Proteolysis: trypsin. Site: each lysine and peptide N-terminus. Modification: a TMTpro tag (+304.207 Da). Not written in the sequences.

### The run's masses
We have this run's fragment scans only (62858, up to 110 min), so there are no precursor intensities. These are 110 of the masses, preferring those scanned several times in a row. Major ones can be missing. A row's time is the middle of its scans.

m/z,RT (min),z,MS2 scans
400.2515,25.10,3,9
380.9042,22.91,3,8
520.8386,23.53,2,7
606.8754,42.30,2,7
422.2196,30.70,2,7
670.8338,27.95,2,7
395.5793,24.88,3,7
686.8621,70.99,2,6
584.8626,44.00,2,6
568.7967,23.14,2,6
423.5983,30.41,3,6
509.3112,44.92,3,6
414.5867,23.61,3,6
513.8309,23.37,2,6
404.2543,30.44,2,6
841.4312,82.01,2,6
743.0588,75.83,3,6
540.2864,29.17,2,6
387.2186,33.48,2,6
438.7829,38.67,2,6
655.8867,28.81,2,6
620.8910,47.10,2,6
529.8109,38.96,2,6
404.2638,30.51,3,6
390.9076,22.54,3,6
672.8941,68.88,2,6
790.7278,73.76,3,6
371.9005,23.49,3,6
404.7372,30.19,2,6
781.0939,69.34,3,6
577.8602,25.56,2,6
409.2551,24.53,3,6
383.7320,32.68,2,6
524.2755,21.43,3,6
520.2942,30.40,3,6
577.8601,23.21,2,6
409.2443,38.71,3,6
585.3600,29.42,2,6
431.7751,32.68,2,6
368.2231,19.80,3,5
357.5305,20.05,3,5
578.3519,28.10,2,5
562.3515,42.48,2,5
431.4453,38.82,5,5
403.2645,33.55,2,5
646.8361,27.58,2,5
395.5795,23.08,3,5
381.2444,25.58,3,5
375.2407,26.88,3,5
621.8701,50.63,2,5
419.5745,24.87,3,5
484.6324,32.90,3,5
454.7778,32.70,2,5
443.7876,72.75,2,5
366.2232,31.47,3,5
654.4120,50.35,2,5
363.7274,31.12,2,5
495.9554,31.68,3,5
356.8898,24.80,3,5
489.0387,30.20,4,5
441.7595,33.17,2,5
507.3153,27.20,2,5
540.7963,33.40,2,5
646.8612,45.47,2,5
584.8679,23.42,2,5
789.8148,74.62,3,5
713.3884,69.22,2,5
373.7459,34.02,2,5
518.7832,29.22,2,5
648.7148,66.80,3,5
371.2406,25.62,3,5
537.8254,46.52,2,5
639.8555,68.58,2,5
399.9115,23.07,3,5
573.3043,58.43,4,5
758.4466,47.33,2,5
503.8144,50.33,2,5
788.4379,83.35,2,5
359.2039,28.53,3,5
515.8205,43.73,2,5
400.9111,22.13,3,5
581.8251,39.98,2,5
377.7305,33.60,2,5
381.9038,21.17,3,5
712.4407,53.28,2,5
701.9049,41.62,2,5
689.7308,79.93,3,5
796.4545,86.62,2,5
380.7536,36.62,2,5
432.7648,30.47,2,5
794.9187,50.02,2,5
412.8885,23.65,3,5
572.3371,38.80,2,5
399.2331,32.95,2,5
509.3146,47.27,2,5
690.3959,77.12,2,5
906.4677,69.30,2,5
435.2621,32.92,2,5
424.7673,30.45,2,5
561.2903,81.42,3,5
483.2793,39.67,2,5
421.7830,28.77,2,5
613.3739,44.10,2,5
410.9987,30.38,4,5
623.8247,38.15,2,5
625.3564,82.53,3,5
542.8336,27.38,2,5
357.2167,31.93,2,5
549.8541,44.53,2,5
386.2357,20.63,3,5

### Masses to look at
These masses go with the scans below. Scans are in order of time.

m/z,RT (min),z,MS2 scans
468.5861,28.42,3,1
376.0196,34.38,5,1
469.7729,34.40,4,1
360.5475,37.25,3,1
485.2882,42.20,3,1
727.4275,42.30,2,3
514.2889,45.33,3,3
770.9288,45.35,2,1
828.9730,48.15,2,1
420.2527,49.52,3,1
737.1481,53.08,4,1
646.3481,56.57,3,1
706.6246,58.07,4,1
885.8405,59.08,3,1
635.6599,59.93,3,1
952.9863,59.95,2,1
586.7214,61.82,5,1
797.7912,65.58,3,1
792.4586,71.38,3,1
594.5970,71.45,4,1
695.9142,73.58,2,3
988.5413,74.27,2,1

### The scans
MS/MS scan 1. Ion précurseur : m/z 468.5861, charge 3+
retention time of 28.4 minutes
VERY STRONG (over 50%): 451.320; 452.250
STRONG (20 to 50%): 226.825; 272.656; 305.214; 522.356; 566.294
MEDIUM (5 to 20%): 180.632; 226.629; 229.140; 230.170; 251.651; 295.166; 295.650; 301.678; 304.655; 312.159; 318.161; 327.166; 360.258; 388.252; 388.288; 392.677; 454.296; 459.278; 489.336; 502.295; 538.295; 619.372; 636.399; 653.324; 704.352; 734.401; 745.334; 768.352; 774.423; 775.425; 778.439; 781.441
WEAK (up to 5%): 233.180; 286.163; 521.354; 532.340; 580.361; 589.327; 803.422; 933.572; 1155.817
Peptide matches:
#1 M[+15.9949]NSDNAK (prob. 0.99)
Peak assignments: 305.214 whole tag; 451.320 y1+; 452.250 b1+; 502.295 b2-CH4SO+; 522.356 y2+; 538.295 a2+; 566.294 b2+; 589.327 b3-CH4SO+; 619.372 y3-NH3+; 636.399 y3+; 653.324 b3+; 704.352 b4-CH4SO+; 734.401 y4-NH3+; 768.352 b4+

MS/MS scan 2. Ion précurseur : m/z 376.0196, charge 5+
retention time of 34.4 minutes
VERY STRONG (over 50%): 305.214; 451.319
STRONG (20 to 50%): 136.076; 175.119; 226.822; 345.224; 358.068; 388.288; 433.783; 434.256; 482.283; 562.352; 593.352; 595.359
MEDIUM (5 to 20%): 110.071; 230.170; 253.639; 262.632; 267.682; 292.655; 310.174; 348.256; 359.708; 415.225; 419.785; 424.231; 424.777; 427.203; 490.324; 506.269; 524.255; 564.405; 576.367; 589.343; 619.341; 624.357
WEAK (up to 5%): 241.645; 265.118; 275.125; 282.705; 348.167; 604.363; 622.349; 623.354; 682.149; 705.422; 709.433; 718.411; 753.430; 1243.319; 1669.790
Peptide matches:
#1 EKYEVHHGIR (prob. 0.99)
Peak assignments: 110.071 imm(H); 136.076 imm(Y); 175.119 y1+; 241.645 y4++; 305.214 whole tag; 310.174 y5++; 345.224 y3+; 359.708 y6++; 415.225 y7-H2O++; 424.231 y7++; 424.777 b2-H2O++; 433.783 b2++; 434.256 b1+; 482.283 y4+; 619.341 y5+; 718.411 y6+

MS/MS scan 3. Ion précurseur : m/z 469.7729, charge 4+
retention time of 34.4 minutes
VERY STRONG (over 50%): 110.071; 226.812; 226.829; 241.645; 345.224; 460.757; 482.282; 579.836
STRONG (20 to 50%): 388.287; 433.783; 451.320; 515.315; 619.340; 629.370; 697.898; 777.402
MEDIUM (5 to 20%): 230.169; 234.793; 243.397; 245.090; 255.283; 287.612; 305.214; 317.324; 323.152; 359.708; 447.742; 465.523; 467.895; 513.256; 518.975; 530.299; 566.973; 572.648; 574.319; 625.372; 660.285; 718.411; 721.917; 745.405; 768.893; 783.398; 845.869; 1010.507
The same neutral mass as scan 2, at another charge and at about the same time. Shared peaks include that scan's b2++, y3+, y4+, y4++, y5+, y6+ and y6++.
Peptide matches:
#1 EKYEVHHGIR (prob. 0.99)
Peak assignments: 110.071 imm(H); 241.645 y4++; 305.214 whole tag; 345.224 y3+; 359.708 y6++; 433.783 b2++; 482.282 y4+; 515.315 b3++; 530.299 b8+++; 579.836 b4++; 619.340 y5+; 629.370 b5++; 697.898 b6++; 718.411 y6+; 721.917 y9++; 1010.507 y8+

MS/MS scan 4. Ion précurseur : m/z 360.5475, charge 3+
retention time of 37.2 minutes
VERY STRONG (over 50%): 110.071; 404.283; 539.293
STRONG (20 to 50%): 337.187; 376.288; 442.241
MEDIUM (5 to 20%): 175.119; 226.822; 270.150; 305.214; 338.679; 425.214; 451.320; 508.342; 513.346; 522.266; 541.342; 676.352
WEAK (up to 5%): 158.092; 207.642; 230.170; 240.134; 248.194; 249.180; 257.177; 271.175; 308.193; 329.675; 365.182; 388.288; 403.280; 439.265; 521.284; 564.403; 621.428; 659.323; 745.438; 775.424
Peptide matches:
#1 VHPN[-17.0265]GIR (prob. 0.70)
Peak assignments: 110.071 imm(H); 158.092 y1-NH3+; 175.119 y1+; 270.150 y5++; 271.175 b2++; 305.214 whole tag; 338.679 y6++; 365.182 PN[-17.0265]GI internal; 376.288 a1+; 404.283 b1+; 425.214 y4-NH3+; 442.241 y4+; 513.346 a2+; 522.266 y5-NH3+; 539.293 y5+; 541.342 b2+; 659.323 y6-NH3+; 676.352 y6+

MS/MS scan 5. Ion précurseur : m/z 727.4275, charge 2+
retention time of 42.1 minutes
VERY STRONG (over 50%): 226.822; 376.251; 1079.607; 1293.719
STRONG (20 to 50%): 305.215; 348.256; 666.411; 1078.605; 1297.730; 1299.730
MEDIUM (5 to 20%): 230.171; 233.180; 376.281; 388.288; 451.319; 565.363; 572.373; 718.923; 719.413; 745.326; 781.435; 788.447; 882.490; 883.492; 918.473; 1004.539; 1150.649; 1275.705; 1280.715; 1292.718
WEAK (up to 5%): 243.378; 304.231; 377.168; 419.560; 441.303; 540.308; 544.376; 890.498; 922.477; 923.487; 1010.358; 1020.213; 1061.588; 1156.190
Peptide matches:
#1 APVTDTNK (prob. 0.99)
Peak assignments: 305.215 whole tag; 348.256 a1+; 376.251 b1+; 451.319 y1+; 544.376 a3+; 565.363 y2+; 572.373 b3+; 666.411 y3+; 781.435 y4+; 788.447 b5+; 882.490 y5+; 883.492 y5+ M+1; 1061.588 y7-NH3+; 1078.605 y7+

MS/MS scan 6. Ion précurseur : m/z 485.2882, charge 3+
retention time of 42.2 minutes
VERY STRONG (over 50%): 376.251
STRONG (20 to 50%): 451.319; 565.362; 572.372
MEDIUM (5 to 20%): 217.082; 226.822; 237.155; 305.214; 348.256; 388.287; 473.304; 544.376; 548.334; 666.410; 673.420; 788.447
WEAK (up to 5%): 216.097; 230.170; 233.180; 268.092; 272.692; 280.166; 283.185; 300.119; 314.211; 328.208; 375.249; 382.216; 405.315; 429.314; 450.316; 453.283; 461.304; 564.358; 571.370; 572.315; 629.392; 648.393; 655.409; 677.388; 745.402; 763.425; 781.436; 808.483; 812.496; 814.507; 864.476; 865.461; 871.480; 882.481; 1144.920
Same neutral mass as scan 5, at another charge and at about the same time. The peaks in common include scan 5's b1+, b3+, b5+, y1+, y2+, y3+, y4+ and y5+.
Peptide matches:
#1 APVTDTNK (prob. 0.99)
Peak assignments: 216.097 TN internal; 217.082 TD internal; 283.185 y2++; 305.214 whole tag; 348.256 a1+; 376.251 b1+; 382.216 y4-H2O++; 451.319 y1+; 473.304 b2+; 544.376 a3+; 548.334 y2-NH3+; 565.362 y2+; 572.372 b3+; 648.393 y3-H2O+; 655.409 b4-H2O+; 666.410 y3+; 673.420 b4+; 763.425 y4-H2O+; 781.436 y4+; 788.447 b5+; 864.476 y5-H2O+; 865.461 y5-NH3+; 871.480 b6-H2O+; 882.481 y5+

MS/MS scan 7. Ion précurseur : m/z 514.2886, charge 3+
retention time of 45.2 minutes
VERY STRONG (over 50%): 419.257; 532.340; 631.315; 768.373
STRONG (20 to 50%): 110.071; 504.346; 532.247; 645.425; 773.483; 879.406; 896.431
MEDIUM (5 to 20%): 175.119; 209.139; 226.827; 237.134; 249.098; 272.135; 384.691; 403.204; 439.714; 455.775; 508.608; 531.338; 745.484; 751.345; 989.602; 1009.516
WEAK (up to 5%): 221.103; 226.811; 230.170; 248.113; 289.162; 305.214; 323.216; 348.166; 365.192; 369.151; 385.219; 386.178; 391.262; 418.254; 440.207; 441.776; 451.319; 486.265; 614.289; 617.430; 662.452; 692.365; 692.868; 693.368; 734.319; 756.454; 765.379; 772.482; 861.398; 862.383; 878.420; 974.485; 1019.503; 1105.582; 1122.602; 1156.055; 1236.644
Peptide matches:
#1 NIIQHVENNR (prob. 0.99)
Peak assignments: 110.071 imm(H); 175.119 y1+; 209.139 HV-CO internal; 237.134 HV internal; 272.135 y2-NH3+; 289.162 y2+; 305.214 whole tag; 365.192 QHV internal; 384.691 y6++; 386.178 y3-NH3+; 391.262 a1+; 403.204 y3+; 419.257 b1+; 439.714 y7-H2O++; 440.207 y7-NH3++; 455.775 b5++; 504.346 a2+; 508.608 parent-NH3+++; 532.247 y4+; 532.340 b2+; 614.289 y5-NH3+; 617.430 a3+; 631.315 y5+; 645.425 b3+; 745.484 a4+; 751.345 y6-NH3+; 756.454 b4-NH3+; 768.373 y6+; 773.483 b4+; 878.420 y7-H2O+; 879.406 y7-NH3+; 896.431 y7+; 1009.516 y8+; 1105.582 y9-NH3+; 1122.602 y9+

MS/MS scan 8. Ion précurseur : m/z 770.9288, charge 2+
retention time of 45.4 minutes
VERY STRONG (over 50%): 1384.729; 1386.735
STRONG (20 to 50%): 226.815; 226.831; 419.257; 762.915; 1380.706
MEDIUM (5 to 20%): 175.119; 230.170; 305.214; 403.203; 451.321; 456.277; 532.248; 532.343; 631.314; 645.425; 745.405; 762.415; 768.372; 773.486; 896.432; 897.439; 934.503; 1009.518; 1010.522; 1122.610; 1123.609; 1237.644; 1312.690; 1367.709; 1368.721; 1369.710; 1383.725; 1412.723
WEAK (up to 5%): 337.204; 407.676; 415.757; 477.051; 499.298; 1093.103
The same neutral mass as scan 7, at another charge and at about the same time. The peaks in common include scan 7's y1+, y3+, y4+, y5+, y6+, y7+, y8+ and y9+.
Peptide matches:
#1 NIIQHVENNR (prob. 0.99)
Peak assignments: 175.119 y1+; 305.214 whole tag; 403.203 y3+; 419.257 b1+; 532.248 y4+; 532.343 b2+; 631.314 y5+; 645.425 b3+; 762.415 parent-NH3++; 768.372 y6+; 773.486 b4+; 896.432 y7+; 1009.518 y8+; 1122.610 y9+; 1123.609 y9+ M+1

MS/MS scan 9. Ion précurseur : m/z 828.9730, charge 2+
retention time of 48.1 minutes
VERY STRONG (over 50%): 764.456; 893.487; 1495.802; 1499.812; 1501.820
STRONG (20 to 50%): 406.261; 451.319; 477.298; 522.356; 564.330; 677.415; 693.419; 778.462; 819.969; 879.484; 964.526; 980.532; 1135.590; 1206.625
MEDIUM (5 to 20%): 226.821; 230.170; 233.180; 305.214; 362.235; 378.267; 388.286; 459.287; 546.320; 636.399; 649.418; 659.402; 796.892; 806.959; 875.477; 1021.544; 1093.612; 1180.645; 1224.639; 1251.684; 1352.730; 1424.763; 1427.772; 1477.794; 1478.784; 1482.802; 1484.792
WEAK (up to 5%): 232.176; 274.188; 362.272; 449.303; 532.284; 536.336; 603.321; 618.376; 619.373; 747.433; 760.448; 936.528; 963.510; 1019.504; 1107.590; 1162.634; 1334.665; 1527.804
Peptide matches:
#1 TASLTDAGNAK (prob. 0.99)
Peak assignments: 305.214 whole tag; 378.267 a1+; 406.261 b1+; 449.303 a2+; 451.319 y1+; 459.287 b2-H2O+; 477.298 b2+; 522.356 y2+; 536.336 a3+; 546.320 b3-H2O+; 564.330 b3+; 619.373 y3-NH3+; 636.399 y3+; 649.418 a4+; 659.402 b4-H2O+; 677.415 b4+; 693.419 y4+; 747.433 y5-NH3+; 760.448 b5-H2O+; 764.456 y5+; 778.462 b5+; 819.969 parent-H2O++; 875.477 b6-H2O+; 879.484 y6+; 893.487 b6+; 936.528 a7+; 963.510 y7-NH3+; 964.526 b7+; 980.532 y7+; 1021.544 b8+; 1093.612 y8+; 1107.590 a9+; 1135.590 b9+; 1162.634 y9-H2O+; 1180.645 y9+; 1206.625 b10+; 1251.684 y10+

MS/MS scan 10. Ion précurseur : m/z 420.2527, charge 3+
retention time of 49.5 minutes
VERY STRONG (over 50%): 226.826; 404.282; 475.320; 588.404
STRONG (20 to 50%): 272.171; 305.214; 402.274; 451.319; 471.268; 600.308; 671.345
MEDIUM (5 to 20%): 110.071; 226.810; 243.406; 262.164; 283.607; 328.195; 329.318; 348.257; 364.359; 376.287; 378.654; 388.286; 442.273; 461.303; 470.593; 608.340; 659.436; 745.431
Peptide matches:
#1 VALAEAQPR (prob. 0.99)
Peak assignments: 272.171 y2+; 305.214 whole tag; 376.287 a1+; 404.282 b1+; 471.268 y4+; 475.320 b2+; 588.404 b3+; 600.308 y5+; 659.436 b4+; 671.345 y6+

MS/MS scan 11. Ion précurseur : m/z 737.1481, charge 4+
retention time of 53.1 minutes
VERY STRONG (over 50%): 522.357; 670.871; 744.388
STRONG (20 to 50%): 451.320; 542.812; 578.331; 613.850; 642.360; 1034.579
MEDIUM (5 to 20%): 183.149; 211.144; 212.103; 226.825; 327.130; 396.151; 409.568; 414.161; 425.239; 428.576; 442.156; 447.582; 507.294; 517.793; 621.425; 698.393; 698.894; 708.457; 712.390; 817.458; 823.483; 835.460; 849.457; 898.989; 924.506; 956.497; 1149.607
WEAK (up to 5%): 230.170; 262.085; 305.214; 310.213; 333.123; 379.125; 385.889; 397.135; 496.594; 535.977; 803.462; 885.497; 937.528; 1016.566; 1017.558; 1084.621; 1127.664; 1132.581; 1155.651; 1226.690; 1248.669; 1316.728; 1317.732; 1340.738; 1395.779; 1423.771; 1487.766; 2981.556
Peptide matches:
#1 RGAAPAAGGAAAGGM[+15.9949]PLVDPNDSVAK (prob. 0.99)
Peak assignments: 183.149 PL-CO internal; 211.144 PL internal; 212.103 PN internal; 262.085 GGM[+15.9949] internal; 305.214 whole tag; 310.213 PLV internal; 327.130 DPN internal; 333.123 AGGM[+15.9949] internal; 414.161 PNDS internal; 425.239 PLVD internal; 442.156 DPND internal; 451.320 y1+; 507.294 b9++; 517.793 y7++; 522.357 y2+; 542.812 b10++; 578.331 b11++; 613.850 b12++; 621.425 y3+; 642.360 b13++; 670.871 b14++; 708.457 y4+; 744.388 b15++; 823.483 y5+; 849.457 b17++; 898.989 b18++; 937.528 y6+; 956.497 b19++; 1016.566 y7-H2O+; 1017.558 y7-NH3+; 1034.579 y7+; 1084.621 b10+; 1127.664 a11+; 1132.581 y8-NH3+; 1149.607 y8+; 1155.651 b11+; 1226.690 b12+; 1248.669 y9+; 1340.738 b14+; 1423.771 b15-CH4SO+; 1487.766 b15+

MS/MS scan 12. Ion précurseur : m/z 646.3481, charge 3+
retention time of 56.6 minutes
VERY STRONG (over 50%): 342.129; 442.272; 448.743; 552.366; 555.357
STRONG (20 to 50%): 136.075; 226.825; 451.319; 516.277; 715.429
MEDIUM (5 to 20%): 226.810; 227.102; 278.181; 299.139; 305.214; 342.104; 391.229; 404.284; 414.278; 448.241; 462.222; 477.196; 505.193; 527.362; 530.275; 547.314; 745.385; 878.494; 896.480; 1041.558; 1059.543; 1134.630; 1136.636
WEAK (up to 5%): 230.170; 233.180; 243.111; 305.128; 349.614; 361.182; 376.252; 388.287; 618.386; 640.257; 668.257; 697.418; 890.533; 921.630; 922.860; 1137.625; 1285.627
Peptide matches:
#1 HIPEDYYYTK (prob. 0.99)
Peak assignments: 136.075 imm(Y); 227.102 PE internal; 278.181 b2++; 305.214 whole tag; 342.129 PED internal; 391.229 b4++; 414.278 a1+; 442.272 b1+; 448.743 b5++; 451.319 y1+; 505.193 PEDY internal; 527.362 a2+; 530.275 b6++; 552.366 y2+; 555.357 b2+; 668.257 PEDYY internal; 697.418 y3-H2O+; 715.429 y3+; 878.494 y4+; 896.480 b5+; 1041.558 y5+; 1059.543 b6+; 1285.627 y7+

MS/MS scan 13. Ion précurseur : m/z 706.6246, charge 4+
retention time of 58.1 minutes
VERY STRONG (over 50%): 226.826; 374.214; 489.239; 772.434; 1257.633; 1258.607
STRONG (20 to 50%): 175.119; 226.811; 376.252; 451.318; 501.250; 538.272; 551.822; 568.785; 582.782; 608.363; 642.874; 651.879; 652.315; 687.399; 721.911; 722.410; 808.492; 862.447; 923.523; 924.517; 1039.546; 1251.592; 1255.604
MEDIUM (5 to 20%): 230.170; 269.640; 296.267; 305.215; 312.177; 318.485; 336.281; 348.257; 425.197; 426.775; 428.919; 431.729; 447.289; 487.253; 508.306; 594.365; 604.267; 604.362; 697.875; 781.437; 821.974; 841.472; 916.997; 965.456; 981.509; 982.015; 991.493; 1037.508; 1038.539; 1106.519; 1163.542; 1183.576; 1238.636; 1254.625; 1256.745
Peptide matches:
#1 DKYSISASTVGDEPLNPEHR (prob. 0.99)
Peak assignments: 175.119 y1+; 269.640 y4++; 305.215 whole tag; 312.177 y2+; 426.775 b2++; 431.729 y7++; 508.306 b3++; 538.272 y4+; 551.822 b4++; 608.363 b5++; 642.874 b6-H2O++; 651.879 b6++; 652.315 y5+; 687.399 b7++; 721.911 b8-H2O++; 722.410 b8-H2O++ M+1; 772.434 b9-H2O++; 781.437 b9++; 821.974 b10-H2O++; 862.447 y7+; 916.997 b12++; 981.509 b13++; 982.015 b13++ M+1; 991.493 y8+; 1106.519 y9+; 1163.542 y10+

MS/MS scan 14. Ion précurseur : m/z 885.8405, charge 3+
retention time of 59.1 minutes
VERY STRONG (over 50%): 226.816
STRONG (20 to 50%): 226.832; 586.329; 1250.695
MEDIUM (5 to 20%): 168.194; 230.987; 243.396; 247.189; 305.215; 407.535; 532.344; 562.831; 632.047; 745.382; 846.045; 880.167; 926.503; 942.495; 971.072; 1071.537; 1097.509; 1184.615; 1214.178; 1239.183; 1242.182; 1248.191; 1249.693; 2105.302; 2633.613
Peptide matches:
#1 QVQHELKLENIEPVQSR (prob. 0.90)
Peak assignments: 305.215 whole tag; 532.344 b2+; 586.329 y5+; 880.167 parent-NH3+++; 926.503 b5+; 942.495 y8+; 971.072 b11++; 1071.537 y9+; 1184.615 y10+

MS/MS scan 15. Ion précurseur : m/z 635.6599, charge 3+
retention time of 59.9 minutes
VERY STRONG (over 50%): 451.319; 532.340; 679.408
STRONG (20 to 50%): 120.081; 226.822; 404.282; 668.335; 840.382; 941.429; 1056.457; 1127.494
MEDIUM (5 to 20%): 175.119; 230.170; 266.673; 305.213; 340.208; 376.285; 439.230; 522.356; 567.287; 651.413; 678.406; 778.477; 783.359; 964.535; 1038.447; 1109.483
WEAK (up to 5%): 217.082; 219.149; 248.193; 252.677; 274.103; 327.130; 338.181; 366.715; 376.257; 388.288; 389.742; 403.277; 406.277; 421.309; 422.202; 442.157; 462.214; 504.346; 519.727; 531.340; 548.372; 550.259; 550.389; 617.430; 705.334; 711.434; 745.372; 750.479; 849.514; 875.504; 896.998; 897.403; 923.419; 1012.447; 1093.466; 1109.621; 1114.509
Peptide matches:
#1 VQFVADTGDTQTYR (prob. 0.99)
Peak assignments: 120.081 imm(F); 175.119 y1+; 217.082 DT internal; 274.103 DTG internal; 305.213 whole tag; 338.181 y2+; 376.285 a1+; 404.282 b1+; 422.202 y3-NH3+; 439.230 y3+; 462.214 y8-H2O++; 504.346 a2+; 519.727 y9-H2O++; 532.340 b2+; 550.259 y4-NH3+; 567.287 y4+; 651.413 a3+; 668.335 y5+; 679.408 b3+; 750.479 a4+; 778.477 b4+; 783.359 y6+; 840.382 y7+; 849.514 b5+; 923.419 y8-H2O+; 941.429 y8+; 964.535 b6+; 1038.447 y9-H2O+; 1056.457 y9+; 1109.483 y10-H2O+; 1127.494 y10+

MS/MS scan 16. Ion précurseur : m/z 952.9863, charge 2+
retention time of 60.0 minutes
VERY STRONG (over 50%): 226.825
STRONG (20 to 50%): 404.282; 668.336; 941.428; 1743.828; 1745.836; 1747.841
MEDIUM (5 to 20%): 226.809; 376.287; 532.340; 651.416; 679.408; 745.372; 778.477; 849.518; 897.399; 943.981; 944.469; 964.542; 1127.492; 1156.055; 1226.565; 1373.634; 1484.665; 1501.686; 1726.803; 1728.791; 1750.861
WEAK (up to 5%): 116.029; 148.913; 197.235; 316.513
Same neutral mass as scan 15, in a different charge state and at about the same time. Recurring here: that scan's b2+, b3+, b4+, b5+, b6+, y5+, y8+ and y10+.
Peptide matches:
#1 VQFVADTGDTQTYR (prob. 0.99)
Peak assignments: 376.287 a1+; 404.282 b1+; 532.340 b2+; 651.416 a3+; 668.336 y5+; 679.408 b3+; 778.477 b4+; 849.518 b5+; 941.428 y8+; 943.981 parent-H2O++; 944.469 parent-NH3++; 964.542 b6+; 1127.492 y10+; 1226.565 y11+; 1373.634 y12+; 1484.665 y13-NH3+; 1501.686 y13+

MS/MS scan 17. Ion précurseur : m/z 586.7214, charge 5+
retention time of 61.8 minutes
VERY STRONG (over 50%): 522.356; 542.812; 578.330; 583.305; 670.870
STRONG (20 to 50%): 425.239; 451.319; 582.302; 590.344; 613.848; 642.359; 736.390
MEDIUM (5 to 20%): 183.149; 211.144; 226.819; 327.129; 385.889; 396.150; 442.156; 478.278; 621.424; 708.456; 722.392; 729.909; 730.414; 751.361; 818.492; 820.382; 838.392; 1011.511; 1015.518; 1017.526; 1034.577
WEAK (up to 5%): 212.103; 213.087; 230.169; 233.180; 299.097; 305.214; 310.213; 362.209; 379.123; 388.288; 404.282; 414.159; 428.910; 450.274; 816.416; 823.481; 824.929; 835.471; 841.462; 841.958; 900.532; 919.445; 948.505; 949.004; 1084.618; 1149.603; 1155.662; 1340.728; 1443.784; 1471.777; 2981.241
Compared with scan 11, this peptide measures about 15.99 Da lighter. Recurring here: that scan's b14++, y1+, y2+, y3+, y4+, y5+, y7+ and y8+. Shifted by that mass, divided by the ion's charge: scan 11's b15+ to 1471.777, b15++ to 736.390, b17++ to 841.462, b19++ to 948.505.
Peptide matches:
#1 RGAAPAAGGAAAGGMPLVDPNDSVAK (prob. 0.99)
Peak assignments: 183.149 PL-CO internal; 211.144 PL internal; 212.103 PN internal; 213.087 DP internal; 305.214 whole tag; 310.213 PLV internal; 327.129 DPN internal; 414.159 PNDS internal; 425.239 PLVD internal; 442.156 DPND internal; 450.274 b7++; 451.319 y1+; 522.356 y2+; 542.812 b10++; 578.330 b11++; 613.848 b12++; 621.424 y3+; 642.359 b13++; 670.870 b14++; 708.456 y4+; 729.909 y11++; 730.414 y11++ M+1; 736.390 b15++; 823.481 y5+; 841.462 b17++; 841.958 b17++ M+1; 948.505 b19++; 949.004 b19++ M+1; 1034.577 y7+; 1084.618 b10+; 1149.603 y8+; 1155.662 b11+; 1340.728 b14+; 1443.784 a15+; 1471.777 b15+

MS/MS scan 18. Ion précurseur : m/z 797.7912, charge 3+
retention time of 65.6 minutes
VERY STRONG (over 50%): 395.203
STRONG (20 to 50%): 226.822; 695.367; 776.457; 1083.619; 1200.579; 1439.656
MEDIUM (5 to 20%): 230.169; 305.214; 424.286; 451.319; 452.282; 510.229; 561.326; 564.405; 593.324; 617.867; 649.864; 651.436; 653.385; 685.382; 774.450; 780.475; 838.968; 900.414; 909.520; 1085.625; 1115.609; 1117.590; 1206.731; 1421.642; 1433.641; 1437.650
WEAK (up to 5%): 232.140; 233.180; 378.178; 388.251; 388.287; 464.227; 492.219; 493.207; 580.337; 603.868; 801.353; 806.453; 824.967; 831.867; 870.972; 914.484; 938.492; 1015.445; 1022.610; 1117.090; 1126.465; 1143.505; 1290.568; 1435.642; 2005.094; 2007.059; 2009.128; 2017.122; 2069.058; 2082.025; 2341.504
Peptide matches:
#1 M[+15.9949]EKGDLALEESLK (prob. 0.90)
Peak assignments: 305.214 whole tag; 451.319 y1+; 564.405 y2+; 593.324 b5++; 603.868 y8++; 649.864 b6++; 651.436 y3+; 685.382 b7++; 776.457 parent-CH4SO+++; 780.475 y4+; 806.453 b9++; 870.972 b10++; 909.520 y5+; 914.484 b11++; 1022.610 y6+; 1206.731 y8+
Further peaks fit a co-eluting peptide: FQDVGSFDYGR [z=2] - 232.140 y2+; 395.203 y3+; 510.229 y4+; 580.337 b2+; 695.367 b3+; 801.353 y7+; 900.414 y8+; 938.492 b6+; 1015.445 y9+; 1143.505 y10+; 1200.579 b8+

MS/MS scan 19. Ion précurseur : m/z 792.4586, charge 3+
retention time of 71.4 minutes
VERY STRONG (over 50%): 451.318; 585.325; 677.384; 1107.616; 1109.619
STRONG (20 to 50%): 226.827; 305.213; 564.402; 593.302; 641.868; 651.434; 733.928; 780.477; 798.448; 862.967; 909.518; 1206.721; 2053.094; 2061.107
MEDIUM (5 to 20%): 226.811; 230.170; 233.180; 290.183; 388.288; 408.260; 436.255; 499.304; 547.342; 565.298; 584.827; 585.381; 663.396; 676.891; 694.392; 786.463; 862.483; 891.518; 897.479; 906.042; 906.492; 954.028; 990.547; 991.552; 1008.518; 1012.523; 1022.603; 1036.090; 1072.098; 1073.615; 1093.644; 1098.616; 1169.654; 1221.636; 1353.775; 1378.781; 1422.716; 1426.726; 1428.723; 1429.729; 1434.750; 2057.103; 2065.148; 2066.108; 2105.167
Against scan 18, the neutral mass is about 16.00 Da lighter. The peaks in common include that scan's y1+, y2+, y3+, y4+, y5+, y6+ and y8+. Shifted by that mass, divided by the ion's charge: scan 18's b5++ to 585.325, b6++ to 641.868, b7++ to 677.384, b9++ to 798.448, b10++ to 862.967.
Peptide matches:
#1 MEKGDLALEESLK (prob. 0.99)
Peak assignments: 305.213 whole tag; 408.260 a1+; 436.255 b1+; 451.318 y1+; 499.304 b3++; 564.402 y2+; 565.298 b2+; 585.325 b5++; 641.868 b6++; 651.434 y3+; 677.384 b7++; 733.928 b8++; 780.477 y4+; 786.463 parent-H2O+++; 798.448 b9++; 862.967 b10++; 891.518 y5-H2O+; 897.479 b11-H2O++; 906.042 y11++; 906.492 b11++; 909.518 y5+; 954.028 b12-H2O++; 1022.603 y6+; 1093.644 y7+; 1169.654 b5+; 1206.721 y8+; 1353.775 b7+; 1378.781 y10+

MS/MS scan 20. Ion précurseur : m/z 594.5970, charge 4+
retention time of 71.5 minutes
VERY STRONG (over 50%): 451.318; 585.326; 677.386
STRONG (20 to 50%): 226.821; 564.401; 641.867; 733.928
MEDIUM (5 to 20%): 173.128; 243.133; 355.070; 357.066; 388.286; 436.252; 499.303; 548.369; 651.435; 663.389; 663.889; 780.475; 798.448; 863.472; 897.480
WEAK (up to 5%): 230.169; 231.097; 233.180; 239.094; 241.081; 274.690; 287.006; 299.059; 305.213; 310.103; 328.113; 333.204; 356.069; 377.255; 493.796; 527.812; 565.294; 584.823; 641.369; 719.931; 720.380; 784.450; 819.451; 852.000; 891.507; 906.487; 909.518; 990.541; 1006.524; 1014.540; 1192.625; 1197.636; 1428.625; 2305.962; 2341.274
Same neutral mass as scan 19, in a different charge state and at about the same time. Shared peaks include scan 19's b8++, b9++, b11++, y1+, y2+, y3+, y4+ and y5+.
Peptide matches:
#1 MEKGDLALEESLK (prob. 0.99)
Peak assignments: 243.133 LE internal; 305.213 whole tag; 436.252 b1+; 451.318 y1+; 499.303 b3++; 527.812 b4++; 564.401 y2+; 565.294 b2+; 585.326 b5++; 641.867 b6++; 651.435 y3+; 677.386 b7++; 733.928 b8++; 780.475 y4+; 798.448 b9++; 891.507 y5-H2O+; 897.480 b11-H2O++; 906.487 b11++; 909.518 y5+

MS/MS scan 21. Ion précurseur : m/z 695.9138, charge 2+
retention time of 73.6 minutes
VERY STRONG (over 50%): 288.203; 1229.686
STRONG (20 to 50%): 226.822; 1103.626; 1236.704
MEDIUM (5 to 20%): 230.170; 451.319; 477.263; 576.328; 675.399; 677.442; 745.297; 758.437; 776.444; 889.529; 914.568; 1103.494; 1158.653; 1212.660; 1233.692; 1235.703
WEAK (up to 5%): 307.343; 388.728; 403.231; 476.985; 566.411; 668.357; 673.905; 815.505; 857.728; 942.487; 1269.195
Peptide matches:
#1 GDVVTIVDLR (prob. 0.99)
Peak assignments: 288.203 y2+; 403.231 y3+; 477.263 b2+; 576.328 b3+; 675.399 b4+; 758.437 b5-H2O+; 776.444 b5+; 815.505 y7+; 889.529 b6+; 914.568 y8+; 1103.626 b8+

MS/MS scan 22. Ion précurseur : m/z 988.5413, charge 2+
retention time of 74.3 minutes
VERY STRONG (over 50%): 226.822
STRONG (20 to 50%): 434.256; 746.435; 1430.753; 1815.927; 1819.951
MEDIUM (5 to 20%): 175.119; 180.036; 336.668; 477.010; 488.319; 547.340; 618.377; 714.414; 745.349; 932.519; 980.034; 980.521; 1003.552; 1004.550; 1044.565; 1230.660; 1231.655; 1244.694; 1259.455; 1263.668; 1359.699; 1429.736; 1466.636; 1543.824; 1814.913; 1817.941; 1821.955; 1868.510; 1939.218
Peptide matches:
#1 EIAQWAGTTPETVIR (prob. 0.99)
Peak assignments: 175.119 y1+; 434.256 b1+; 488.319 y4+; 547.340 b2+; 618.377 b3+; 714.414 y6+; 746.435 b4+; 932.519 b5+; 980.034 parent-NH3++; 1003.552 b6+; 1044.565 y10+; 1230.660 y11+; 1231.655 y11+ M+1; 1429.736 y13+

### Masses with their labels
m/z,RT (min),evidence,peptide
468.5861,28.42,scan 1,M[+15.9949]NSDNAK
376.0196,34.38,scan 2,EKYEVHHGIR
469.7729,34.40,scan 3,EKYEVHHGIR
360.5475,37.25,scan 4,VHPN[-17.0265]GIR (uncertain)
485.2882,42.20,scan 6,APVTDTNK
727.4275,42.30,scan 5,APVTDTNK
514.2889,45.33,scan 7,NIIQHVENNR
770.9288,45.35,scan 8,NIIQHVENNR
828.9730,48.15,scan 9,TASLTDAGNAK
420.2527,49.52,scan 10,VALAEAQPR
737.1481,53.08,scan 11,RGAAPAAGGAAAGGM[+15.9949]PLVDPNDSVAK
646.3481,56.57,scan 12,HIPEDYYYTK
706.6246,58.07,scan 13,DKYSISASTVGDEPLNPEHR
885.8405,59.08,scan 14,QVQHELKLENIEPVQSR
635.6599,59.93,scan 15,VQFVADTGDTQTYR
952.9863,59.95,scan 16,VQFVADTGDTQTYR
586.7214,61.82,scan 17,RGAAPAAGGAAAGGMPLVDPNDSVAK
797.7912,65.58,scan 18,M[+15.9949]EKGDLALEESLK
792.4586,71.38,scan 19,MEKGDLALEESLK
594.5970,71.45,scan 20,MEKGDLALEESLK
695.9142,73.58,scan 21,GDVVTIVDLR
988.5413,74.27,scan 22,EIAQWAGTTPETVIR